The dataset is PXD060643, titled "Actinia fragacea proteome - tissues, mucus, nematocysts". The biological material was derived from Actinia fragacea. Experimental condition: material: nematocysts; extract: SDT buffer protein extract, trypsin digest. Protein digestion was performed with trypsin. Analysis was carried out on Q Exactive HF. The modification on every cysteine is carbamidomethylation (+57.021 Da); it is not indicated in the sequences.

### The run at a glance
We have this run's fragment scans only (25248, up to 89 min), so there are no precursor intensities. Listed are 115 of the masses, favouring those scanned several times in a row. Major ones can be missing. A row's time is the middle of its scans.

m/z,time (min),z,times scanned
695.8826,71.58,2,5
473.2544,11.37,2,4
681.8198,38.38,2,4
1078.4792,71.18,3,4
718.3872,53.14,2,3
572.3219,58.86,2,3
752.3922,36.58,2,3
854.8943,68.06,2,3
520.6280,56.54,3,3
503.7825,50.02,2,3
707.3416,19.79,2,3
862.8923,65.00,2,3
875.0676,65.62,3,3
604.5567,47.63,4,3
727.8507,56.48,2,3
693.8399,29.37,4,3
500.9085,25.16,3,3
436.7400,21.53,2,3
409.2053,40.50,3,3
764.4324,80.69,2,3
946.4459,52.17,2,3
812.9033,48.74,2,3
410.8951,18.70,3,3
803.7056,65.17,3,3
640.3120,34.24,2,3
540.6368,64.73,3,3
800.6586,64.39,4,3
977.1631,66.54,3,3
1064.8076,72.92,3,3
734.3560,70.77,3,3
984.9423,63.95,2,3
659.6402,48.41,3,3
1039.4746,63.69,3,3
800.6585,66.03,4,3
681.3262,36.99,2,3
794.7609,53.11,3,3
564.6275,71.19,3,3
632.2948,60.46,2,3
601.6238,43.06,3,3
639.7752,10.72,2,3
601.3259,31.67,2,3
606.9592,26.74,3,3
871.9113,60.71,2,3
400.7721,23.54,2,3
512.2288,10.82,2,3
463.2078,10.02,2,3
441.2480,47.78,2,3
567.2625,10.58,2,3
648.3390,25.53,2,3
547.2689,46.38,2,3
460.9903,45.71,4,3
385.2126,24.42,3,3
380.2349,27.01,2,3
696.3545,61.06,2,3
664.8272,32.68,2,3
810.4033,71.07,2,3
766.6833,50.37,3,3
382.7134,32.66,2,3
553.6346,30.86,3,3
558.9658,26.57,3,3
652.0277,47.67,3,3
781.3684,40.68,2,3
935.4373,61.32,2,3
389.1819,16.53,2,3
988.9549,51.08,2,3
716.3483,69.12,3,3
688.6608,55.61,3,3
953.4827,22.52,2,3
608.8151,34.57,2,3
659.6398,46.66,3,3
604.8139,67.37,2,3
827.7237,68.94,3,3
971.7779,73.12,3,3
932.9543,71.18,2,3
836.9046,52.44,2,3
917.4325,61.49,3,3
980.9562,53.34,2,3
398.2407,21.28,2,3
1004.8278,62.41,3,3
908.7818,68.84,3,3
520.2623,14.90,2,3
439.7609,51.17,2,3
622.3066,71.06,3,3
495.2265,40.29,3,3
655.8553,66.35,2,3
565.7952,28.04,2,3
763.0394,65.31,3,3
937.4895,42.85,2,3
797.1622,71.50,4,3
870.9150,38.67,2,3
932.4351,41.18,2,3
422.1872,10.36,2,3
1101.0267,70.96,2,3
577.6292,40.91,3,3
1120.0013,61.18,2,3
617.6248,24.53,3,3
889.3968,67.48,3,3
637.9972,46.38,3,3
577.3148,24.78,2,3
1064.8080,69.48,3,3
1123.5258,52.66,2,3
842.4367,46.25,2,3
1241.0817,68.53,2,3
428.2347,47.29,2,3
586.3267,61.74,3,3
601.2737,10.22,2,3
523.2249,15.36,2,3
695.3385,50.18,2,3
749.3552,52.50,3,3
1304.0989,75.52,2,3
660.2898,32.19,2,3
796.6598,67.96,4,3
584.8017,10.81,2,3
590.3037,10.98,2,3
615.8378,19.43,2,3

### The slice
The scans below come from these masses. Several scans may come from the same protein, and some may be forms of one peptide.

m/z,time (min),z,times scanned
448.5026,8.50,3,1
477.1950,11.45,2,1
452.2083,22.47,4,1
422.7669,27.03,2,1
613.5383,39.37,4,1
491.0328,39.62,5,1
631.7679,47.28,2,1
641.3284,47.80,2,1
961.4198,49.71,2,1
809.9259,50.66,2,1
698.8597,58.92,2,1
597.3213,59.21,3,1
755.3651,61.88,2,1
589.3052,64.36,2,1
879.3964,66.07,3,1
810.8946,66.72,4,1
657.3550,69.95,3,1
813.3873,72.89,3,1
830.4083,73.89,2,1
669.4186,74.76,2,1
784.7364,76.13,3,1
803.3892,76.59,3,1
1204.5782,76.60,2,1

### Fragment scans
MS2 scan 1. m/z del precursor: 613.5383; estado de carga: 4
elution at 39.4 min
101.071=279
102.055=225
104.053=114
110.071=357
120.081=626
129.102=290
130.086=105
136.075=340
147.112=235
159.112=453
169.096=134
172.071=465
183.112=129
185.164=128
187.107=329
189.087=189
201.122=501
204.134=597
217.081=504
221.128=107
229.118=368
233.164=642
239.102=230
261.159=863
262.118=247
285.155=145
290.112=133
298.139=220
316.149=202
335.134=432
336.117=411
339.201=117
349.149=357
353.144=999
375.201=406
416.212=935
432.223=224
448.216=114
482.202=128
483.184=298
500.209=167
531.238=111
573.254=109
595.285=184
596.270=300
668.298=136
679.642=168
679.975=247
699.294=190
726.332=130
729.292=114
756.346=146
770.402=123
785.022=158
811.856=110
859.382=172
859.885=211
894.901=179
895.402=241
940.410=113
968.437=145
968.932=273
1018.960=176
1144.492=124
Candidate: VSEVTFAHELGHGFGSQHDPDGK
Posterior probability: 99%
Competing matches: none in contention
Explained peaks: 101.071: imm Q | 102.055: imm E | 110.071: imm H | 120.081: imm F | 129.102: y1-H2O | 130.086: y1-NH3 | 147.112: y1 | 159.112: a2 | 169.096: b2-H2O | 187.107: b2 | 204.134: y2 | 262.118: int. GFG | 298.139: b3-H2O | 316.149: b3 | 349.149: int. GFGS | 416.212: y4 | 531.238: y5 | 573.254: y16+++ | 595.285: b17+++ | 668.298: y6 | 679.642: y19+++ | 679.975: y19+++ iso1 | 726.332: y14++ | 859.382: y16++ | 859.885: y16++ iso1 | 894.901: y17++ | 895.402: y17++ iso1 | 940.410: y9 | 968.437: y18++ | 968.932: y18++ iso1 | 1018.960: y19++ | 1144.492: y11

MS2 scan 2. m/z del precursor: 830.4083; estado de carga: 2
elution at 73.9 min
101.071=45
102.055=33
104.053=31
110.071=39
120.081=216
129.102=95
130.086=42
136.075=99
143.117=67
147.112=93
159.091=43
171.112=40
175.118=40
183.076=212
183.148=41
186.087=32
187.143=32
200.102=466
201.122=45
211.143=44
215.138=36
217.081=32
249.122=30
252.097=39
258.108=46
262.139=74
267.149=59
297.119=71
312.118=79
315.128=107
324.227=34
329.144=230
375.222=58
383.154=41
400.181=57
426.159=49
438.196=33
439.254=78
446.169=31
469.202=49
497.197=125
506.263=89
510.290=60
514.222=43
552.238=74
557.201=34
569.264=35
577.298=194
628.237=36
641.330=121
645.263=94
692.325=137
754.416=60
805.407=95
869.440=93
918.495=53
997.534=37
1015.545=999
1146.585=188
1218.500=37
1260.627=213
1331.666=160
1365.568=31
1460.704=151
Candidate: AQEANMPLLDAMLDK
Posterior probability: 99%
Competing matches: none in contention
Explained peaks: 101.071: imm Q | 102.055: imm E | 104.053: imm M | 129.102: y1-H2O | 130.086: y1-NH3 | 147.112: y1 | 183.076: b2-NH3 | 183.148: int. PL-CO | 186.087: int. AN | 200.102: b2 | 211.143: int. PL | 258.108: int. QE | 262.139: y2 | 297.119: int. EAN-H2O | 312.118: b3-NH3 | 315.128: int. EAN | 324.227: int. PLL | 329.144: b3 | 375.222: y3 | 383.154: b4-NH3 | 400.181: b4 | 439.254: int. PLLD | 446.169: int. EANM | 497.197: b5-NH3 | 506.263: y4 | 510.290: int. PLLDA | 514.222: b5 | 577.298: y5 | 628.237: b6-NH3 | 641.330: int. PLLDAM | 645.263: b6 | 692.325: y6 | 805.407: y7 | 918.495: y8 | 997.534: y9-H2O | 1015.545: y9 | 1146.585: y10 | 1260.627: y11 | 1331.666: y12 | 1460.704: y13

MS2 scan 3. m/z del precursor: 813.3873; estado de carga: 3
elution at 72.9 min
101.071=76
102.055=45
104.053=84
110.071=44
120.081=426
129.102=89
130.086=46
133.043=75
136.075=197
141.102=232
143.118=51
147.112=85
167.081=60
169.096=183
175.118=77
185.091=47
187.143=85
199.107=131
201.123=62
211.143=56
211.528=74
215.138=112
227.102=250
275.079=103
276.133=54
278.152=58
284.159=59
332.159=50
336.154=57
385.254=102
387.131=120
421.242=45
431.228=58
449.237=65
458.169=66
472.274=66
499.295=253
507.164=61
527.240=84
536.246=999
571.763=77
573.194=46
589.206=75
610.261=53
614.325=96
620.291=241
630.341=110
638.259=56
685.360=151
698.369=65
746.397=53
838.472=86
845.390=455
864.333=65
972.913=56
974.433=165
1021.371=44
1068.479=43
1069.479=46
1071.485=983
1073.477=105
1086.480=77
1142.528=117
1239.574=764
Candidate: ITSFLSYCGGLPAPECADNPLR
Posterior probability: 99%
Competing matches: none in contention
Explained peaks: 102.055: imm E | 120.081: imm F | 133.043: imm C(cam) | 136.075: imm Y | 141.102: int. PA-CO | 169.096: int. PA | 175.118: y1 | 187.143: a2 | 199.107: int. PE-CO | 201.123: int. LS | 211.143: int. LP | 215.138: b2 | 227.102: int. PE | 275.079: int. CGG | 284.159: b3-H2O | 336.154: int. TSF | 385.254: y3 | 387.131: int. PEC | 421.242: a4 | 431.228: b4-H2O | 449.237: b4 | 458.169: int. APEC | 499.295: y4 | 527.240: y9-H2O++ | 536.246: y9++ | 571.763: y10++ | 573.194: int. PECAD | 614.325: y5 | 620.291: y11++ | 685.360: y6 | 845.390: y7 | 974.433: y8 | 1068.479: b10-H2O | 1069.479: b10-H2O iso1 | 1071.485: y9 | 1086.480: b10 | 1142.528: y10 | 1239.574: y11

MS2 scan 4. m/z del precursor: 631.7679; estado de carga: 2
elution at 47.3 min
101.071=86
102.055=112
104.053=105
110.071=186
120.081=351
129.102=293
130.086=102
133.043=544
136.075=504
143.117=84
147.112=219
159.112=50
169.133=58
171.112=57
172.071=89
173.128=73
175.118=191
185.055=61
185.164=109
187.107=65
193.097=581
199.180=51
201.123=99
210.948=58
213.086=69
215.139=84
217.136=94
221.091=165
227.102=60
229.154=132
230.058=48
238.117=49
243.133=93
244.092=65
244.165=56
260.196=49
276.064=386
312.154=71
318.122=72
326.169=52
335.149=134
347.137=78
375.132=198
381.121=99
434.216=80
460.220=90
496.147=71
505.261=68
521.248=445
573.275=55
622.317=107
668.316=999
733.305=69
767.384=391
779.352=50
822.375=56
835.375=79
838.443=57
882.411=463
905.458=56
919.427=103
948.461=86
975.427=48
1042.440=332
Candidate: GYCDVFSVCR
Posterior probability: 99%
Competing matches: none in contention
Explained peaks: 120.081: imm F | 133.043: imm C(cam) | 136.075: imm Y | 159.112: int. SV-CO | 175.118: y1 | 187.107: int. SV | 193.097: a2 | 221.091: b2 | 276.064: int. CD | 318.122: y2-NH3 | 335.149: y2 | 347.137: int. SVC | 375.132: int. CDV | 381.121: b3 | 434.216: y3 | 496.147: b4 | 521.248: y4 | 668.316: y5 | 767.384: y6 | 882.411: y7 | 1042.440: y8

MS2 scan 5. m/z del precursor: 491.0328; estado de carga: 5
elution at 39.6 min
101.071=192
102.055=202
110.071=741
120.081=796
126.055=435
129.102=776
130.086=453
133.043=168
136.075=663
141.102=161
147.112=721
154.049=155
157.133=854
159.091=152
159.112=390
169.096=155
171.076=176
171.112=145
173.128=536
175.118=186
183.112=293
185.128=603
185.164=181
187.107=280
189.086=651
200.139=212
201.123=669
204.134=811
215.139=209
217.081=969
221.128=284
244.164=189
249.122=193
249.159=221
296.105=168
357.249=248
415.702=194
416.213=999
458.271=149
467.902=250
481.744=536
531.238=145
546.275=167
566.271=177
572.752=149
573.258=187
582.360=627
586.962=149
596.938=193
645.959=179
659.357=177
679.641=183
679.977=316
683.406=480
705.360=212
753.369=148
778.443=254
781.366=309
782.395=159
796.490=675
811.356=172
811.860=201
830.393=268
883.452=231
Same neutral mass as scan 1, at another charge and at about the same time. The peaks in common include scan 1's b2, y1, y2, y4, y5, y16+++ and y19+++.
Candidate: VSEVTFAHELGHGFGSQHDPDGK
Posterior probability: 90%
Competing matches: none in contention
Explained peaks: 101.071: imm Q | 102.055: imm E | 110.071: imm H | 120.081: imm F | 129.102: y1-H2O | 130.086: y1-NH3 | 147.112: y1 | 159.112: a2 | 169.096: b2-H2O | 187.107: b2 | 204.134: y2 | 416.213: y4 | 531.238: y5 | 572.752: y11++ | 573.258: y16+++ | 596.938: y17+++ | 645.959: y18+++ | 679.641: y19+++ | 679.977: y19+++ iso1

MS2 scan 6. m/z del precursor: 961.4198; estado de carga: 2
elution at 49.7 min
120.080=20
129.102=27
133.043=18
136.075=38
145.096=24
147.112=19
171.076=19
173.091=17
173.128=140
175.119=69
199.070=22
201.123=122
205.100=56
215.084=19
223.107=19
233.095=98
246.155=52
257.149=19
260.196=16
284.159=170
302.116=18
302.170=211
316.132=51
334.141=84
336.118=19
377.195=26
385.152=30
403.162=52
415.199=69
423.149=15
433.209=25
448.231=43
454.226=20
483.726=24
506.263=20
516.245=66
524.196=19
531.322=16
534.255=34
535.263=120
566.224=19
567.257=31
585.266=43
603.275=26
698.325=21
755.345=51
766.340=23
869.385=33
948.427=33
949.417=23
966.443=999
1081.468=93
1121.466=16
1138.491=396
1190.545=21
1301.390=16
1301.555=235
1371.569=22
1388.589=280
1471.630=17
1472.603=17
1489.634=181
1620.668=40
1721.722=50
Candidate: SITMTSYGDPNGYSAMAR
Posterior probability: 90%
Competing matches: none in contention
Explained peaks: 136.075: imm Y | 173.128: a2 | 175.119: y1 | 201.123: b2 | 205.100: int. TM-CO | 215.084: int. TM-H2O | 233.095: int. TM | 246.155: y2 | 284.159: b3-H2O | 302.170: b3 | 316.132: int. TMT-H2O | 334.141: int. TMT | 336.118: int. YGD | 377.195: y3 | 415.199: b4-H2O | 423.149: int. SYGD | 433.209: b4 | 448.231: y4 | 483.726: y9++ | 506.263: a5 | 516.245: b5-H2O | 534.255: b5 | 535.263: y5 | 603.275: b6-H2O | 698.325: y6 | 755.345: y7 | 766.340: b7-H2O | 869.385: y8 | 948.427: y9-H2O | 949.417: y9-NH3 | 966.443: y9 | 1081.468: y10 | 1121.466: y11-NH3 | 1138.491: y11 | 1301.555: y12 | 1371.569: y13-NH3 | 1388.589: y13 | 1471.630: y14-H2O | 1472.603: y14-NH3 | 1489.634: y14 | 1620.668: y15 | 1721.722: y16

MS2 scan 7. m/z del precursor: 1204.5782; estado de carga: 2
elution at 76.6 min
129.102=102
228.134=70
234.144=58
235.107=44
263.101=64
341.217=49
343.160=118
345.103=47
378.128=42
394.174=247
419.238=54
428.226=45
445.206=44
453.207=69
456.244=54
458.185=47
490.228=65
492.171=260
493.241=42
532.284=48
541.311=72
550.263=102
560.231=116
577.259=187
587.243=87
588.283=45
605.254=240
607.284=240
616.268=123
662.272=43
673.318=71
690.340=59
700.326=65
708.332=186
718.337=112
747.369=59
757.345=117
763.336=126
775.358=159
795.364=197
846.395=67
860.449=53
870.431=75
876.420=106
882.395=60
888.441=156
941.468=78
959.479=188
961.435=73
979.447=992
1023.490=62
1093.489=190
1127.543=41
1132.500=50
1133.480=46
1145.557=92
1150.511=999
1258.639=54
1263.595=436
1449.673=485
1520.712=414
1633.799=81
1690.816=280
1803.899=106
Candidate: DFDGGILGLAWIGNPSSTGGVCSK
Posterior probability: 99%
Competing matches: none in contention
Explained peaks: 129.102: y1-H2O | 228.134: int. GGI | 234.144: y2 | 235.107: a2 | 263.101: b2 | 341.217: int. GGIL | 343.160: int. DGGI | 378.128: b3 | 394.174: y3 | 428.226: int. GLAW | 492.171: b5 | 493.241: y4 | 550.263: y5 | 577.259: a6 | 587.243: b6-H2O | 605.254: b6 | 607.284: y6 | 690.340: a7 | 700.326: b7-H2O | 708.332: y7 | 718.337: b7 | 747.369: a8 | 757.345: b8-H2O | 775.358: b8 | 795.364: y8 | 860.449: a9 | 870.431: b9-H2O | 882.395: y9 | 888.441: b9 | 941.468: b10-H2O | 959.479: b10 | 961.435: y10-H2O | 979.447: y10 | 1093.489: y11 | 1127.543: b11-H2O | 1132.500: y12-H2O | 1133.480: y12-NH3 | 1145.557: b11 | 1150.511: y12 | 1258.639: b12 | 1263.595: y13 | 1449.673: y14 | 1520.712: y15 | 1633.799: y16 | 1690.816: y17 | 1803.899: y18

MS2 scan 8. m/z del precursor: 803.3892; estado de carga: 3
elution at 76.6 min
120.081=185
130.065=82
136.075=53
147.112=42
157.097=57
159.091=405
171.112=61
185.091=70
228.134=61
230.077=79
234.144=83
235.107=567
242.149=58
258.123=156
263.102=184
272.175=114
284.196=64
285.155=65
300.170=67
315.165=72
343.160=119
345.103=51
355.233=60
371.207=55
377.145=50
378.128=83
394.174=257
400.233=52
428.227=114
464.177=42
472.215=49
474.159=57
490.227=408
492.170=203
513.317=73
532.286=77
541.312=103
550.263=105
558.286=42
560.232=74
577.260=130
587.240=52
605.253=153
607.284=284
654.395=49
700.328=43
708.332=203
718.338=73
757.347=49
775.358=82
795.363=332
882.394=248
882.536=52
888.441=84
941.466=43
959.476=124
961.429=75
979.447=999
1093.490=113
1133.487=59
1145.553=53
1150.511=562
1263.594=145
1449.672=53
Same neutral mass as scan 7, at another charge and at about the same time. The peaks in common include that scan's y7, y8, y9, y10, y11, y12, y13 and y14.
Candidate: DFDGGILGLAWIGNPSSTGGVCSK
Posterior probability: 99%
Competing matches: none in contention
Explained peaks: 120.081: imm F | 147.112: y1 | 157.097: int. GV | 159.091: imm W | 171.112: int. GI | 185.091: int. PS | 228.134: int. GGI | 230.077: int. DGG | 234.144: y2 | 235.107: a2 | 242.149: int. GLA | 258.123: int. AW | 263.102: b2 | 272.175: int. WI-CO | 284.196: int. GIL | 285.155: int. IGN | 300.170: int. WI | 315.165: int. TGGV | 343.160: int. DGGI | 355.233: int. LGLA | 371.207: int. LAW | 377.145: y3-NH3 | 378.128: b3 | 394.174: y3 | 428.227: int. GLAW | 464.177: a5 | 474.159: b5-H2O | 490.227: y10++ | 492.170: b5 | 550.263: y5 | 577.260: a6 | 587.240: b6-H2O | 605.253: b6 | 607.284: y6 | 700.328: b7-H2O | 708.332: y7 | 718.338: b7 | 757.347: b8-H2O | 775.358: b8 | 795.363: y8 | 882.394: y9 | 888.441: b9 | 941.466: b10-H2O | 959.476: b10 | 961.429: y10-H2O | 979.447: y10 | 1093.490: y11 | 1133.487: y12-NH3 | 1145.553: b11 | 1150.511: y12 | 1263.594: y13 | 1449.672: y14

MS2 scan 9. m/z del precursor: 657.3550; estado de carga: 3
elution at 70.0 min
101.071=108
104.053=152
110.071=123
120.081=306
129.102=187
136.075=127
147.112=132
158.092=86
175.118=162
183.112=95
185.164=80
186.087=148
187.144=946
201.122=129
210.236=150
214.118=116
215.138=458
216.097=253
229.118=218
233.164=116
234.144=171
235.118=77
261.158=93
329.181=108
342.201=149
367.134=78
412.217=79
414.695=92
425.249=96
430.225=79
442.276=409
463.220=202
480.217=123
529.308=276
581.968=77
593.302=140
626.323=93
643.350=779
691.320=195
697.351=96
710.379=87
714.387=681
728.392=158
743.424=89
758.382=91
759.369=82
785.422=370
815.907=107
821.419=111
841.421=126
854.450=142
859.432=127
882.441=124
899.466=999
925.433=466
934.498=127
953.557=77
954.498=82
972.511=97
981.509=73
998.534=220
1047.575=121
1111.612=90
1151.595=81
Candidate: TISQIQGMLVNAANSPGLR
Posterior probability: 99%
Competing matches: none in contention
Explained peaks: 101.071: imm Q | 104.053: imm M | 158.092: y1-NH3 | 175.118: y1 | 183.112: int. IS-H2O | 186.087: int. QG | 187.144: a2 | 201.122: int. IS | 214.118: int. VN | 215.138: b2 | 216.097: int. SQ | 329.181: int. ISQ | 412.217: b4-H2O | 425.249: y4-NH3 | 430.225: b4 | 442.276: y4 | 529.308: y5 | 626.323: y6-NH3 | 643.350: y6 | 710.379: b7-H2O | 714.387: y7 | 728.392: b7 | 785.422: y8 | 841.421: b8-H2O | 859.432: b8 | 882.441: y9-NH3 | 899.466: y9 | 954.498: b9-H2O | 972.511: b9 | 981.509: y10-NH3 | 998.534: y10 | 1111.612: y11

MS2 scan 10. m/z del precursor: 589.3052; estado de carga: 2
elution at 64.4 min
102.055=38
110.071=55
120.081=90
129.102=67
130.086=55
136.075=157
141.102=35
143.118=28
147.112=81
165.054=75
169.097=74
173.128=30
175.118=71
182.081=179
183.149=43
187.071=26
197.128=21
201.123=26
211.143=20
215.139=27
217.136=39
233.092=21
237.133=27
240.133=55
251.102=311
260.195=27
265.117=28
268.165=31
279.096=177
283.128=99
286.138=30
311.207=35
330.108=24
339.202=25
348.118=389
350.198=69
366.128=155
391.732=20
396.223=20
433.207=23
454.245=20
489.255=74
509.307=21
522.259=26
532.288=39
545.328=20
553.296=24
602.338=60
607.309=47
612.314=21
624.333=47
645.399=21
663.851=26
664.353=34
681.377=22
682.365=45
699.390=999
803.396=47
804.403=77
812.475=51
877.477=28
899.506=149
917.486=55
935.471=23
Candidate: DYSIPIGWAR
Posterior probability: 99%
Competing matches: none in contention
Explained peaks: 136.075: imm Y | 173.128: int. SI-CO | 175.118: y1 | 183.149: int. IP-CO | 201.123: int. SI | 211.143: int. IP | 251.102: a2 | 268.165: int. PIG | 279.096: b2 | 348.118: b3-H2O | 350.198: y6++ | 366.128: b3 | 454.245: int. PIGW | 489.255: y4 | 602.338: y5 | 682.365: y6-NH3 | 699.390: y6 | 812.475: y7 | 899.506: y8

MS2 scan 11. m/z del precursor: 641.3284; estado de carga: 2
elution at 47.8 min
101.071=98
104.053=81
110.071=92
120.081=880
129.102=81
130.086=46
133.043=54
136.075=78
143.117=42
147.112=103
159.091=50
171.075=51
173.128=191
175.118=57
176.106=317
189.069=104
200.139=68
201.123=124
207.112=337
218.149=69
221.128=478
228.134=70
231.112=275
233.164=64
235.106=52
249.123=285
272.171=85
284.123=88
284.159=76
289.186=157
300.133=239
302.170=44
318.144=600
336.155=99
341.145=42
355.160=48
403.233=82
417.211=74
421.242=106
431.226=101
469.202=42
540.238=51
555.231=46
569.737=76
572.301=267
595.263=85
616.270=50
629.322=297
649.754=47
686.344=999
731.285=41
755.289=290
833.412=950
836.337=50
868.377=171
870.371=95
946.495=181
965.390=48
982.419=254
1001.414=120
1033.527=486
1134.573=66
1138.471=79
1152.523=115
Candidate: FTSLFGGPGEAAK
Posterior probability: 99%
Competing matches: none in contention
Explained peaks: 120.081: imm F | 129.102: y1-H2O | 130.086: y1-NH3 | 147.112: y1 | 200.139: y2-H2O | 201.123: y2-NH3 | 218.149: y2 | 221.128: a2 | 231.112: b2-H2O | 249.123: b2 | 284.123: int. PGE | 284.159: int. TSL-H2O | 289.186: y3 | 302.170: int. TSL | 318.144: b3-H2O | 336.155: b3 | 341.145: int. GPGE | 355.160: int. PGEA | 417.211: y9++ | 431.226: b4-H2O | 572.301: y6 | 629.322: y7 | 686.344: y8 | 833.412: y9 | 946.495: y10 | 1033.527: y11 | 1134.573: y12

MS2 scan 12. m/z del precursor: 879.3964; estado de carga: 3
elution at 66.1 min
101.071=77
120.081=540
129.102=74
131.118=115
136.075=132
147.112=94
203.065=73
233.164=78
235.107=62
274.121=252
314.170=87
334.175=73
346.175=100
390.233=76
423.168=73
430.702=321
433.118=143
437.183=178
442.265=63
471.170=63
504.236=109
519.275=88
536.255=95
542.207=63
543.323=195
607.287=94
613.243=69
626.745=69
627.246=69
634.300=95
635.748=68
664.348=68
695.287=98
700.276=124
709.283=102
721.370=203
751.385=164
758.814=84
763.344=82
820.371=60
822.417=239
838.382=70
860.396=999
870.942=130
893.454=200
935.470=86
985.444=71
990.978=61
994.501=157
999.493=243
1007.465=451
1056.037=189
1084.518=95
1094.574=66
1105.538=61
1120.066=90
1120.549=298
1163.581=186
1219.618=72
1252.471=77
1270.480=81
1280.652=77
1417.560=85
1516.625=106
Candidate: no confident match

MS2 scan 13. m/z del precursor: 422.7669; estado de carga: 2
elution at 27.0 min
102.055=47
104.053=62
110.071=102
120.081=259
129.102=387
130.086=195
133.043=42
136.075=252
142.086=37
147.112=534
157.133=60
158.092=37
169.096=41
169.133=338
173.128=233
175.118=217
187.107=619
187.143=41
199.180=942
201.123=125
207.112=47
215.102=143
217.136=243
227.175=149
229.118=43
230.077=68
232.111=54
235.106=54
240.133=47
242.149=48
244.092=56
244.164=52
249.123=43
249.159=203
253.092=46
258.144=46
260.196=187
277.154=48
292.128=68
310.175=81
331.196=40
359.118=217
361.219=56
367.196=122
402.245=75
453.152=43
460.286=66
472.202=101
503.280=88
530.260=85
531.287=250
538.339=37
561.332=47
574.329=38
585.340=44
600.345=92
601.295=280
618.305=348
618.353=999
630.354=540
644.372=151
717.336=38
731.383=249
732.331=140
Candidate: LIGTVVSR
Posterior probability: 85%
Competing matches: none in contention
Explained peaks: 158.092: y1-NH3 | 175.118: y1 | 199.180: a2 | 227.175: b2 | 240.133: int. GTV-H2O | 258.144: int. GTV | 361.219: y3 | 460.286: y4 | 561.332: y5 | 600.345: y6-H2O | 618.353: y6

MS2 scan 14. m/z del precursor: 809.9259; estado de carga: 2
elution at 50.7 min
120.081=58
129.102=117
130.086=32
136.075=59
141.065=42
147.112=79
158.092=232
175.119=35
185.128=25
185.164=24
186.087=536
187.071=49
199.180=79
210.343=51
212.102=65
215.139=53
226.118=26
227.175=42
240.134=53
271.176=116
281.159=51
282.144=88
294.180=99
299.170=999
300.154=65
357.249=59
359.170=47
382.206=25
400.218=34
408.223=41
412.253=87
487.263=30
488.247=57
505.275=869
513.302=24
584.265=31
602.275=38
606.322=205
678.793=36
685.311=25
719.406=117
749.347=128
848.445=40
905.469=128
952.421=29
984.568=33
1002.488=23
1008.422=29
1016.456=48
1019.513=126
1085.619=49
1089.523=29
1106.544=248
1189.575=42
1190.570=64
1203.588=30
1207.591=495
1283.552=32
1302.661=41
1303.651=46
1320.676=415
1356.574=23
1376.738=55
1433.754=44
Candidate: NAIITSNGELTPNFK
Posterior probability: 99%
Competing matches: none in contention
Explained peaks: 120.081: imm F | 129.102: y1-H2O | 130.086: y1-NH3 | 147.112: y1 | 158.092: a2 | 185.128: int. AI | 186.087: b2 | 199.180: int. II-CO | 212.102: int. PN | 215.139: int. IT | 227.175: int. II | 271.176: a3 | 281.159: b3-H2O | 282.144: b3-NH3 | 294.180: y2 | 299.170: b3 | 359.170: int. PNF | 408.223: y3 | 412.253: b4 | 487.263: y4-H2O | 488.247: y4-NH3 | 505.275: y4 | 513.302: b5 | 606.322: y5 | 719.406: y6 | 848.445: y7 | 905.469: y8 | 1002.488: y9-NH3 | 1019.513: y9 | 1089.523: y10-NH3 | 1106.544: y10 | 1189.575: y11-H2O | 1190.570: y11-NH3 | 1207.591: y11 | 1302.661: y12-H2O | 1303.651: y12-NH3 | 1320.676: y12 | 1433.754: y13
Apparently also in the isolation window: GEIVGAFGLTEPNHGSDPGSMETK, charge 3, m/z 810.71; its peaks: 187.071: b2 | 300.154: b3 | 749.347: y7 | 1008.422: y10 | 1356.574: y13

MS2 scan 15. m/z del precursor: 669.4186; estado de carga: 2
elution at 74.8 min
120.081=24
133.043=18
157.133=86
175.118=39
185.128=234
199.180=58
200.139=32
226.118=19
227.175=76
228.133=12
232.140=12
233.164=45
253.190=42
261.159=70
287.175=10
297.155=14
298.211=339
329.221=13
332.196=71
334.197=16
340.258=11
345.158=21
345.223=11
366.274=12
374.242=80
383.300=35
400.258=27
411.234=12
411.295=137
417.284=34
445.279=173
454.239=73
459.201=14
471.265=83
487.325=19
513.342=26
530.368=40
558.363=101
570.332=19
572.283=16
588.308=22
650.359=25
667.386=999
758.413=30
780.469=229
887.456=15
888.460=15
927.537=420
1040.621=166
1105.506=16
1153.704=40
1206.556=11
Candidate: AIIIFIPVPQAR
Posterior probability: 99%
Competing matches: none in contention
Explained peaks: 120.081: imm F | 157.133: a2 | 175.118: y1 | 185.128: b2 | 199.180: int. II-CO | 226.118: int. PQ | 227.175: int. II | 233.164: int. IF-CO | 261.159: int. IF | 297.155: int. PQA | 298.211: b3 | 334.197: y6++ | 340.258: int. III | 374.242: int. IIF | 383.300: a4 | 411.295: b4 | 454.239: y4-NH3 | 471.265: y4 | 487.325: int. IIIF | 530.368: a5 | 558.363: b5 | 570.332: y5 | 650.359: y6-NH3 | 667.386: y6 | 780.469: y7 | 927.537: y8 | 1040.621: y9 | 1153.704: y10

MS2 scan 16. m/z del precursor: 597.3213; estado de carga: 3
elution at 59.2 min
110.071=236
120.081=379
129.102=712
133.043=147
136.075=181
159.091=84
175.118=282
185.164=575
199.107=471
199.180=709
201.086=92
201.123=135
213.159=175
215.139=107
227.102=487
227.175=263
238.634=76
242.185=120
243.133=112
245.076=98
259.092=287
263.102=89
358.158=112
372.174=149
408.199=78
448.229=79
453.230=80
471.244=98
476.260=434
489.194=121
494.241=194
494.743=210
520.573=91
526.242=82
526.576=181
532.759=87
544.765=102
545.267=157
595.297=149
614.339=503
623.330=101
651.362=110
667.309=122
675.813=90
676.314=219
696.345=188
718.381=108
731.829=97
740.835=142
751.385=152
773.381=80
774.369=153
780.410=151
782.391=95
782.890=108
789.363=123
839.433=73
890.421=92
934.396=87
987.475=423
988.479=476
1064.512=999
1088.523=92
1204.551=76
Candidate: LLEEIKPTDQFPGFR
Posterior probability: 90%
Competing matches: none in contention
Explained peaks: 120.081: imm F | 175.118: y1 | 199.180: a2 | 227.175: b2 | 238.634: y4++ | 372.174: int. LEE | 476.260: y4 | 532.759: y9++ | 623.330: y5 | 751.385: y6 | 773.381: y13-H2O++ | 782.391: y13++ | 782.890: y13++ iso1 | 1064.512: y9
Apparently also in the isolation window: VIPEFDTPGHTFSWR, charge 3, m/z 596.96; its peaks: 213.159: b2 | 448.229: y3 | 595.297: y4 | 696.345: y5 | 890.421: y7 | 987.475: y8 | 1088.523: y9

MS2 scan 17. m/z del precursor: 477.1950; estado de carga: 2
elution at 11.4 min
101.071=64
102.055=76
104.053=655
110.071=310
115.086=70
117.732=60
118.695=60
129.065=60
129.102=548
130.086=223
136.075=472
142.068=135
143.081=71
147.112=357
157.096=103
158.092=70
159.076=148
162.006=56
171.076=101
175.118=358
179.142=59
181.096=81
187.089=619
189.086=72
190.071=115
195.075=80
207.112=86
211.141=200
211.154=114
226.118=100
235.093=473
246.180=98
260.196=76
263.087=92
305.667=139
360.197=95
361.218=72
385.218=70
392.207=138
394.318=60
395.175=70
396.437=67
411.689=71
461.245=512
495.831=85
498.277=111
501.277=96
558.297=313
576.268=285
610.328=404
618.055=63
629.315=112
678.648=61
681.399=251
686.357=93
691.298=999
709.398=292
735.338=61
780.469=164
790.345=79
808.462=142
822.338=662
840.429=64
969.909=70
Candidate: MMDDTGQR
Posterior probability: 99%
Competing matches: none in contention
Explained peaks: 101.071: imm Q | 104.053: imm M | 158.092: y1-NH3 | 175.118: y1 | 235.093: a2 | 263.087: b2 | 360.197: y3 | 461.245: y4 | 576.268: y5 | 691.298: y6 | 822.338: y7

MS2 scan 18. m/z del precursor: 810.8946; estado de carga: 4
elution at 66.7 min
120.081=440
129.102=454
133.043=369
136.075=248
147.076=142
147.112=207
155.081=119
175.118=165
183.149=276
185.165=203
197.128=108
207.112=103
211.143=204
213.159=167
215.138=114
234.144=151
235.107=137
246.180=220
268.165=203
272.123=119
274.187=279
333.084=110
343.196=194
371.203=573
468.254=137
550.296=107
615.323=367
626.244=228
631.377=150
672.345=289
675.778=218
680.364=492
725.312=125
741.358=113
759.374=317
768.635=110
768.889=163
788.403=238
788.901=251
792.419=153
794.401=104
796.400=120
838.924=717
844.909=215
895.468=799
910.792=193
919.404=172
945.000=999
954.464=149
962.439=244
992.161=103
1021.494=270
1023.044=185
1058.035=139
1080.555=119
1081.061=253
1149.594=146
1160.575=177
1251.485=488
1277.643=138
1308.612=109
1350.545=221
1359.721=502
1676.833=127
Candidate: RVDPFGSCCDGVVITSEPLKDNELFEVR at M+2
Posterior probability: 99%
Competing matches: none in contention
Explained peaks: 120.081: b2-NH3++ | 133.043: imm C(cam) | 175.118: y1 | 183.149: int. PL-CO | 185.165: int. VI-CO | 197.128: int. IT-H2O | 211.143: int. PL | 213.159: int. VI | 215.138: int. IT | 272.123: int. DGV | 274.187: y2 | 333.084: int. CDG | 371.203: b3 | 468.254: b4 | 550.296: y4 | 615.323: b5 | 626.244: b11++ | 672.345: b6 | 675.778: b12++ | 680.364: y11++ | 725.312: b13++ | 741.358: b7-H2O | 759.374: b7 | 788.403: y13++ | 788.901: y13++ iso1 | 792.419: y6 | 838.924: y14++ | 895.468: y15++ | 919.404: b8 | 945.000: y16++ | 1021.494: y8 | 1023.044: y18++ | 1080.555: y19++ | 1081.061: y19++ iso1 | 1149.594: y9 | 1160.575: y20++ | 1251.485: b11 | 1350.545: b12 | 1359.721: y11 | 1676.833: y14

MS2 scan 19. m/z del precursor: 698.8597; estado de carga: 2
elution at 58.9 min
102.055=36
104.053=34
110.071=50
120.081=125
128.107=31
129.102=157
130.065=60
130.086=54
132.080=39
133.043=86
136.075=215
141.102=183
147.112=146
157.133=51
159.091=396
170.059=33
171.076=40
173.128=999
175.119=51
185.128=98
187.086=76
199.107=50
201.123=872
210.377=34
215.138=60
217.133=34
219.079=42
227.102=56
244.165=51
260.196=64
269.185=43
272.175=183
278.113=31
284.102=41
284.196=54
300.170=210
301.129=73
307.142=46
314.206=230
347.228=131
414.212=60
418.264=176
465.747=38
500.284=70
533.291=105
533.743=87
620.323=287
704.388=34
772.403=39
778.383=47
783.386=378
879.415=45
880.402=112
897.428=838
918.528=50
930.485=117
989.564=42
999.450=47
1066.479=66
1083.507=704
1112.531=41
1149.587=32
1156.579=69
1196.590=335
Candidate: SILWNYSDASLK
Posterior probability: 99%
Competing matches: none in contention
Explained peaks: 129.102: y1-H2O | 130.086: y1-NH3 | 136.075: imm Y | 147.112: y1 | 159.091: imm W | 173.128: a2 | 201.123: b2 | 260.196: y2 | 272.175: int. LW-CO | 278.113: int. NY | 300.170: int. LW | 301.129: int. WN | 314.206: b3 | 347.228: y3 | 414.212: int. LWN | 418.264: y4 | 500.284: b4 | 533.291: y5 | 533.743: y9-NH3++ | 620.323: y6 | 783.386: y7 | 879.415: y8-H2O | 880.402: y8-NH3 | 897.428: y8 | 1066.479: y9-NH3 | 1083.507: y9 | 1196.590: y10

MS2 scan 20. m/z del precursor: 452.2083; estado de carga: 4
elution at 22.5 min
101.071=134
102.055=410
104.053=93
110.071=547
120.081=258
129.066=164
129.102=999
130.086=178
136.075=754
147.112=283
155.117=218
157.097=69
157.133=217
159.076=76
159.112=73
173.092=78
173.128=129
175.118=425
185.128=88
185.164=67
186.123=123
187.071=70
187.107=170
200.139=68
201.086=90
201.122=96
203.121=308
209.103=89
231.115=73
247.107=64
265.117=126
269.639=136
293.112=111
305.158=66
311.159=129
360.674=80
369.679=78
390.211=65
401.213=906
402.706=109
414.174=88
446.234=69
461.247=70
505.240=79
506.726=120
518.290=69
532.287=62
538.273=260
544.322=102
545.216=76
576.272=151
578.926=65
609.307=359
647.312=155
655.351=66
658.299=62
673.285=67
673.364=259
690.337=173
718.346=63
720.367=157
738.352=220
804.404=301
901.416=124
Candidate: AGGKFDAEEYEAHPER
Posterior probability: 99%
Competing matches: none in contention
Explained peaks: 101.071: a2 | 102.055: imm E | 110.071: imm H | 120.081: imm F | 129.066: b2 | 136.075: imm Y | 159.076: int. DA-CO | 173.092: int. AE-CO | 175.118: y1 | 186.123: int. GK | 187.071: int. DA | 201.086: int. AE | 209.103: int. AH | 265.117: int. EY-CO | 269.639: y4++ | 293.112: int. EY | 305.158: y5++ | 360.674: y6-H2O++ | 369.679: y6++ | 390.211: int. GGKF | 401.213: y3 | 461.247: b5 | 506.726: y8-H2O++ | 538.273: y4 | 576.272: b6 | 578.926: y15+++ | 609.307: y5 | 647.312: b7 | 673.285: y11++ | 738.352: y6 | 901.416: y7

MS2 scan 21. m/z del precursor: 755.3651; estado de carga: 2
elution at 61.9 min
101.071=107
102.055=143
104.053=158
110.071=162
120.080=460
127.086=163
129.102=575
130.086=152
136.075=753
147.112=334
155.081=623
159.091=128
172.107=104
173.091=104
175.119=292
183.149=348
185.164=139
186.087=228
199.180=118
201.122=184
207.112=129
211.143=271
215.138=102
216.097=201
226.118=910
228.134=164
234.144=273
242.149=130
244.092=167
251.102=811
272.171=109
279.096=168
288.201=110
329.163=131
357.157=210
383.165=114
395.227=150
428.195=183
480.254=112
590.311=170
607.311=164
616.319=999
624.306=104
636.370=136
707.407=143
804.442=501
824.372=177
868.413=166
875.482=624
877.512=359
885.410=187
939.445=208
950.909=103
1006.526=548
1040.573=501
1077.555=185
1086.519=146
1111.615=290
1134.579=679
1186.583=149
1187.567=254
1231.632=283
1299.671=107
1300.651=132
Candidate: DYPGAMATLNELSK
Posterior probability: 99%
Competing matches: none in contention
Explained peaks: 102.055: imm E | 104.053: imm M | 129.102: y1-H2O | 130.086: y1-NH3 | 136.075: imm Y | 147.112: y1 | 226.118: int. PGA | 234.144: y2 | 251.102: a2 | 279.096: b2 | 357.157: int. PGAM | 428.195: int. PGAMA | 590.311: y5 | 607.311: y12-H2O++ | 616.319: y12++ | 804.442: y7 | 875.482: y8 | 1006.526: y9 | 1077.555: y10 | 1134.579: y11 | 1231.632: y12

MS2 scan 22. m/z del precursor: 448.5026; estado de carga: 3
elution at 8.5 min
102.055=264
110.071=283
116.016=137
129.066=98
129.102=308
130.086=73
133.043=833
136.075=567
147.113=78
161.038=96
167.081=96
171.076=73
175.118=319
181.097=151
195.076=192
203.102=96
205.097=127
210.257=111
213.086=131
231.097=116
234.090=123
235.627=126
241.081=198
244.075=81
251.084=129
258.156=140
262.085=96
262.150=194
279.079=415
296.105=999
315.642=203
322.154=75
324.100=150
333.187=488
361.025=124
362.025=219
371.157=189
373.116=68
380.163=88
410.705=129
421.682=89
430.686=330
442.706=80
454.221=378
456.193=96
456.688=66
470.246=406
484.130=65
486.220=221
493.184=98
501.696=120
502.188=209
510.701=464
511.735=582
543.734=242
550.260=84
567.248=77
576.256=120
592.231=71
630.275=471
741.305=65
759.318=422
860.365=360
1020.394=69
Candidate: CYCTECHASR
Posterior probability: 99%
Competing matches: none in contention
Explained peaks: 102.055: imm E | 110.071: imm H | 133.043: a1 | 136.075: imm Y | 175.118: y1 | 203.102: int. TE-CO | 213.086: int. TE-H2O | 231.097: int. TE | 234.090: int. CT-CO | 235.627: y4++ | 244.075: int. CT-H2O | 262.085: int. CT | 262.150: y2 | 296.105: a2 | 315.642: y5++ | 324.100: b2 | 333.187: y3 | 371.157: y6-H2O++ | 380.163: y6++ | 421.682: y7-H2O++ | 430.686: y7++ | 470.246: y4 | 484.130: b3 | 501.696: y8-H2O++ | 502.188: y8-NH3++ | 510.701: y8++ | 592.231: y9++ | 630.275: y5 | 741.305: y6-H2O | 759.318: y6 | 860.365: y7 | 1020.394: y8

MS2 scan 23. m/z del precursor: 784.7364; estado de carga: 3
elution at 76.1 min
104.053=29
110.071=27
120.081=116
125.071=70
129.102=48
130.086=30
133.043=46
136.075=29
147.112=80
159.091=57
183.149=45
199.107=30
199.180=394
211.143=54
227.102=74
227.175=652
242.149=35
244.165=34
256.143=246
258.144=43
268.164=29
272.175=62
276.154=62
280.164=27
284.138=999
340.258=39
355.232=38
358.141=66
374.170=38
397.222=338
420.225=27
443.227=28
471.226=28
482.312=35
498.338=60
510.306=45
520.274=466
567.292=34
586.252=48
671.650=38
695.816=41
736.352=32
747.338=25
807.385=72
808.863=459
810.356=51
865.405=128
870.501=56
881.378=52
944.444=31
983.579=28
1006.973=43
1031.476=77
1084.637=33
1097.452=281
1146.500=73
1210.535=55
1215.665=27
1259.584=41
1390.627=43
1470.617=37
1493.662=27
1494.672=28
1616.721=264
Candidate: LLLPWIPEMIDSHATDPFEK
Posterior probability: 99%
Competing matches: none in contention
Explained peaks: 104.053: imm M | 110.071: imm H | 120.081: imm F | 129.102: y1-H2O | 130.086: y1-NH3 | 147.112: y1 | 159.091: imm W | 183.149: int. LP-CO | 199.107: int. PE-CO | 199.180: a2 | 211.143: int. LP | 227.102: int. PE | 227.175: b2 | 256.143: int. PW-CO | 258.144: y2-H2O | 276.154: y2 | 284.138: int. PW | 340.258: b3 | 358.141: int. PEM | 374.170: int. EMI | 397.222: int. LPW | 471.226: int. IPEM | 510.306: int. LLPW | 520.274: y4 | 586.252: int. PEMID | 671.650: y17+++ | 695.816: y12++ | 736.352: y6 | 807.385: y7 | 808.863: y14++ | 865.405: y15++ | 944.444: y8 | 1006.973: y17++ | 1031.476: y9 | 1146.500: y10 | 1259.584: y11 | 1390.627: y12 | 1616.721: y14

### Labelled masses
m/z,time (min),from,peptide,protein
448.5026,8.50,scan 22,CYCTECHASR,Uncharacterized protein LOC116308282 isoform X1 (A0A6P8J9W9)
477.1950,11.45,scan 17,MMDDTGQR,"Alpha-aminoadipic semialdehyde synthase, mitochondrial-like (A0A6P8GZJ6)"
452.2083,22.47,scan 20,AGGKFDAEEYEAHPER,"Alpha-aminoadipic semialdehyde synthase, mitochondrial-like (A0A6P8GZJ6)"
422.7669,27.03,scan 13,LIGTVVSR,"Alpha-aminoadipic semialdehyde synthase, mitochondrial-like (A0A6P8GZJ6)"
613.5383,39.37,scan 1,VSEVTFAHELGHGFGSQHDPDGK,ADAM10 endopeptidase (A0A6P8HQW9)
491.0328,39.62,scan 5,VSEVTFAHELGHGFGSQHDPDGK,ADAM10 endopeptidase (A0A6P8HQW9)
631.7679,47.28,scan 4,GYCDVFSVCR,ADAM10 endopeptidase (A0A6P8HQW9)
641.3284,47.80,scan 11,FTSLFGGPGEAAK,ADAM10 endopeptidase (A0A6P8HQW9)
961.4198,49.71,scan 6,SITMTSYGDPNGYSAMAR,"Alpha-aminoadipic semialdehyde synthase, mitochondrial-like (A0A6P8GZJ6)"
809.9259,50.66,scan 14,NAIITSNGELTPNFK,"Alpha-aminoadipic semialdehyde synthase, mitochondrial-like (A0A6P8GZJ6)"
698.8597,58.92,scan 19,SILWNYSDASLK,Uncharacterized protein LOC116308282 isoform X1 (A0A6P8J9W9)
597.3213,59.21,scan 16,LLEEIKPTDQFPGFR,"Alpha-aminoadipic semialdehyde synthase, mitochondrial-like (A0A6P8GZJ6)"
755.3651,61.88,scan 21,DYPGAMATLNELSK,Uncharacterized protein LOC116308282 isoform X1 (A0A6P8J9W9)
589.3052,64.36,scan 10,DYSIPIGWAR,Uncharacterized protein LOC116308282 isoform X1 (A0A6P8J9W9)
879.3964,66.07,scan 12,not assigned,-
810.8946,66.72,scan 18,RVDPFGSCCDGVVITSEPLKDNELFEVR at M+2,Uncharacterized protein LOC116308282 isoform X1 (A0A6P8J9W9)
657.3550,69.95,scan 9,TISQIQGMLVNAANSPGLR,Uncharacterized protein LOC116308282 isoform X1 (A0A6P8J9W9)
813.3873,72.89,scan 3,ITSFLSYCGGLPAPECADNPLR,"Alpha-aminoadipic semialdehyde synthase, mitochondrial-like (A0A6P8GZJ6)"
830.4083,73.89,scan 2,AQEANMPLLDAMLDK,"Alpha-aminoadipic semialdehyde synthase, mitochondrial-like (A0A6P8GZJ6)"
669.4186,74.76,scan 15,AIIIFIPVPQAR,40S ribosomal protein S7 (A0A6P8HXZ5)
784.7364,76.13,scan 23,LLLPWIPEMIDSHATDPFEK,"Alpha-aminoadipic semialdehyde synthase, mitochondrial-like (A0A6P8GZJ6)"
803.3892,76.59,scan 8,DFDGGILGLAWIGNPSSTGGVCSK,ADAM10 endopeptidase (A0A6P8HQW9)
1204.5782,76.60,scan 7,DFDGGILGLAWIGNPSSTGGVCSK,ADAM10 endopeptidase (A0A6P8HQW9)

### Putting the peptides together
- Scans 1, 4, 5, 7, 8 and 11: 4 peptides of ADAM10 endopeptidase (LOC116291980, A0A6P8HQW9, Actinia tenebrosa). These scans cover residues 216-228, 309-332, 362-384 and 613-622 of its 723 residues.
- Scans 2, 3, 6, 13, 14, 16, 17, 20 and 23: 9 peptides of Alpha-aminoadipic semialdehyde synthase, mitochondrial-like (LOC116286530, A0A6P8GZJ6, Actinia tenebrosa). These scans cover residues 126-140, 150-157, 271-278, 286-301, 428-447, 457-471, 644-665, 700-714 and 871-888 of its 941 residues.
- Scans 9, 10, 18, 19, 21 and 22: 6 peptides of Uncharacterized protein LOC116308282 isoform X1 (LOC116308282, A0A6P8J9W9, Actinia tenebrosa). These scans cover residues 293-320, 544-555, 657-675, 748-761, 824-833 and 847-856 of its 1016 residues.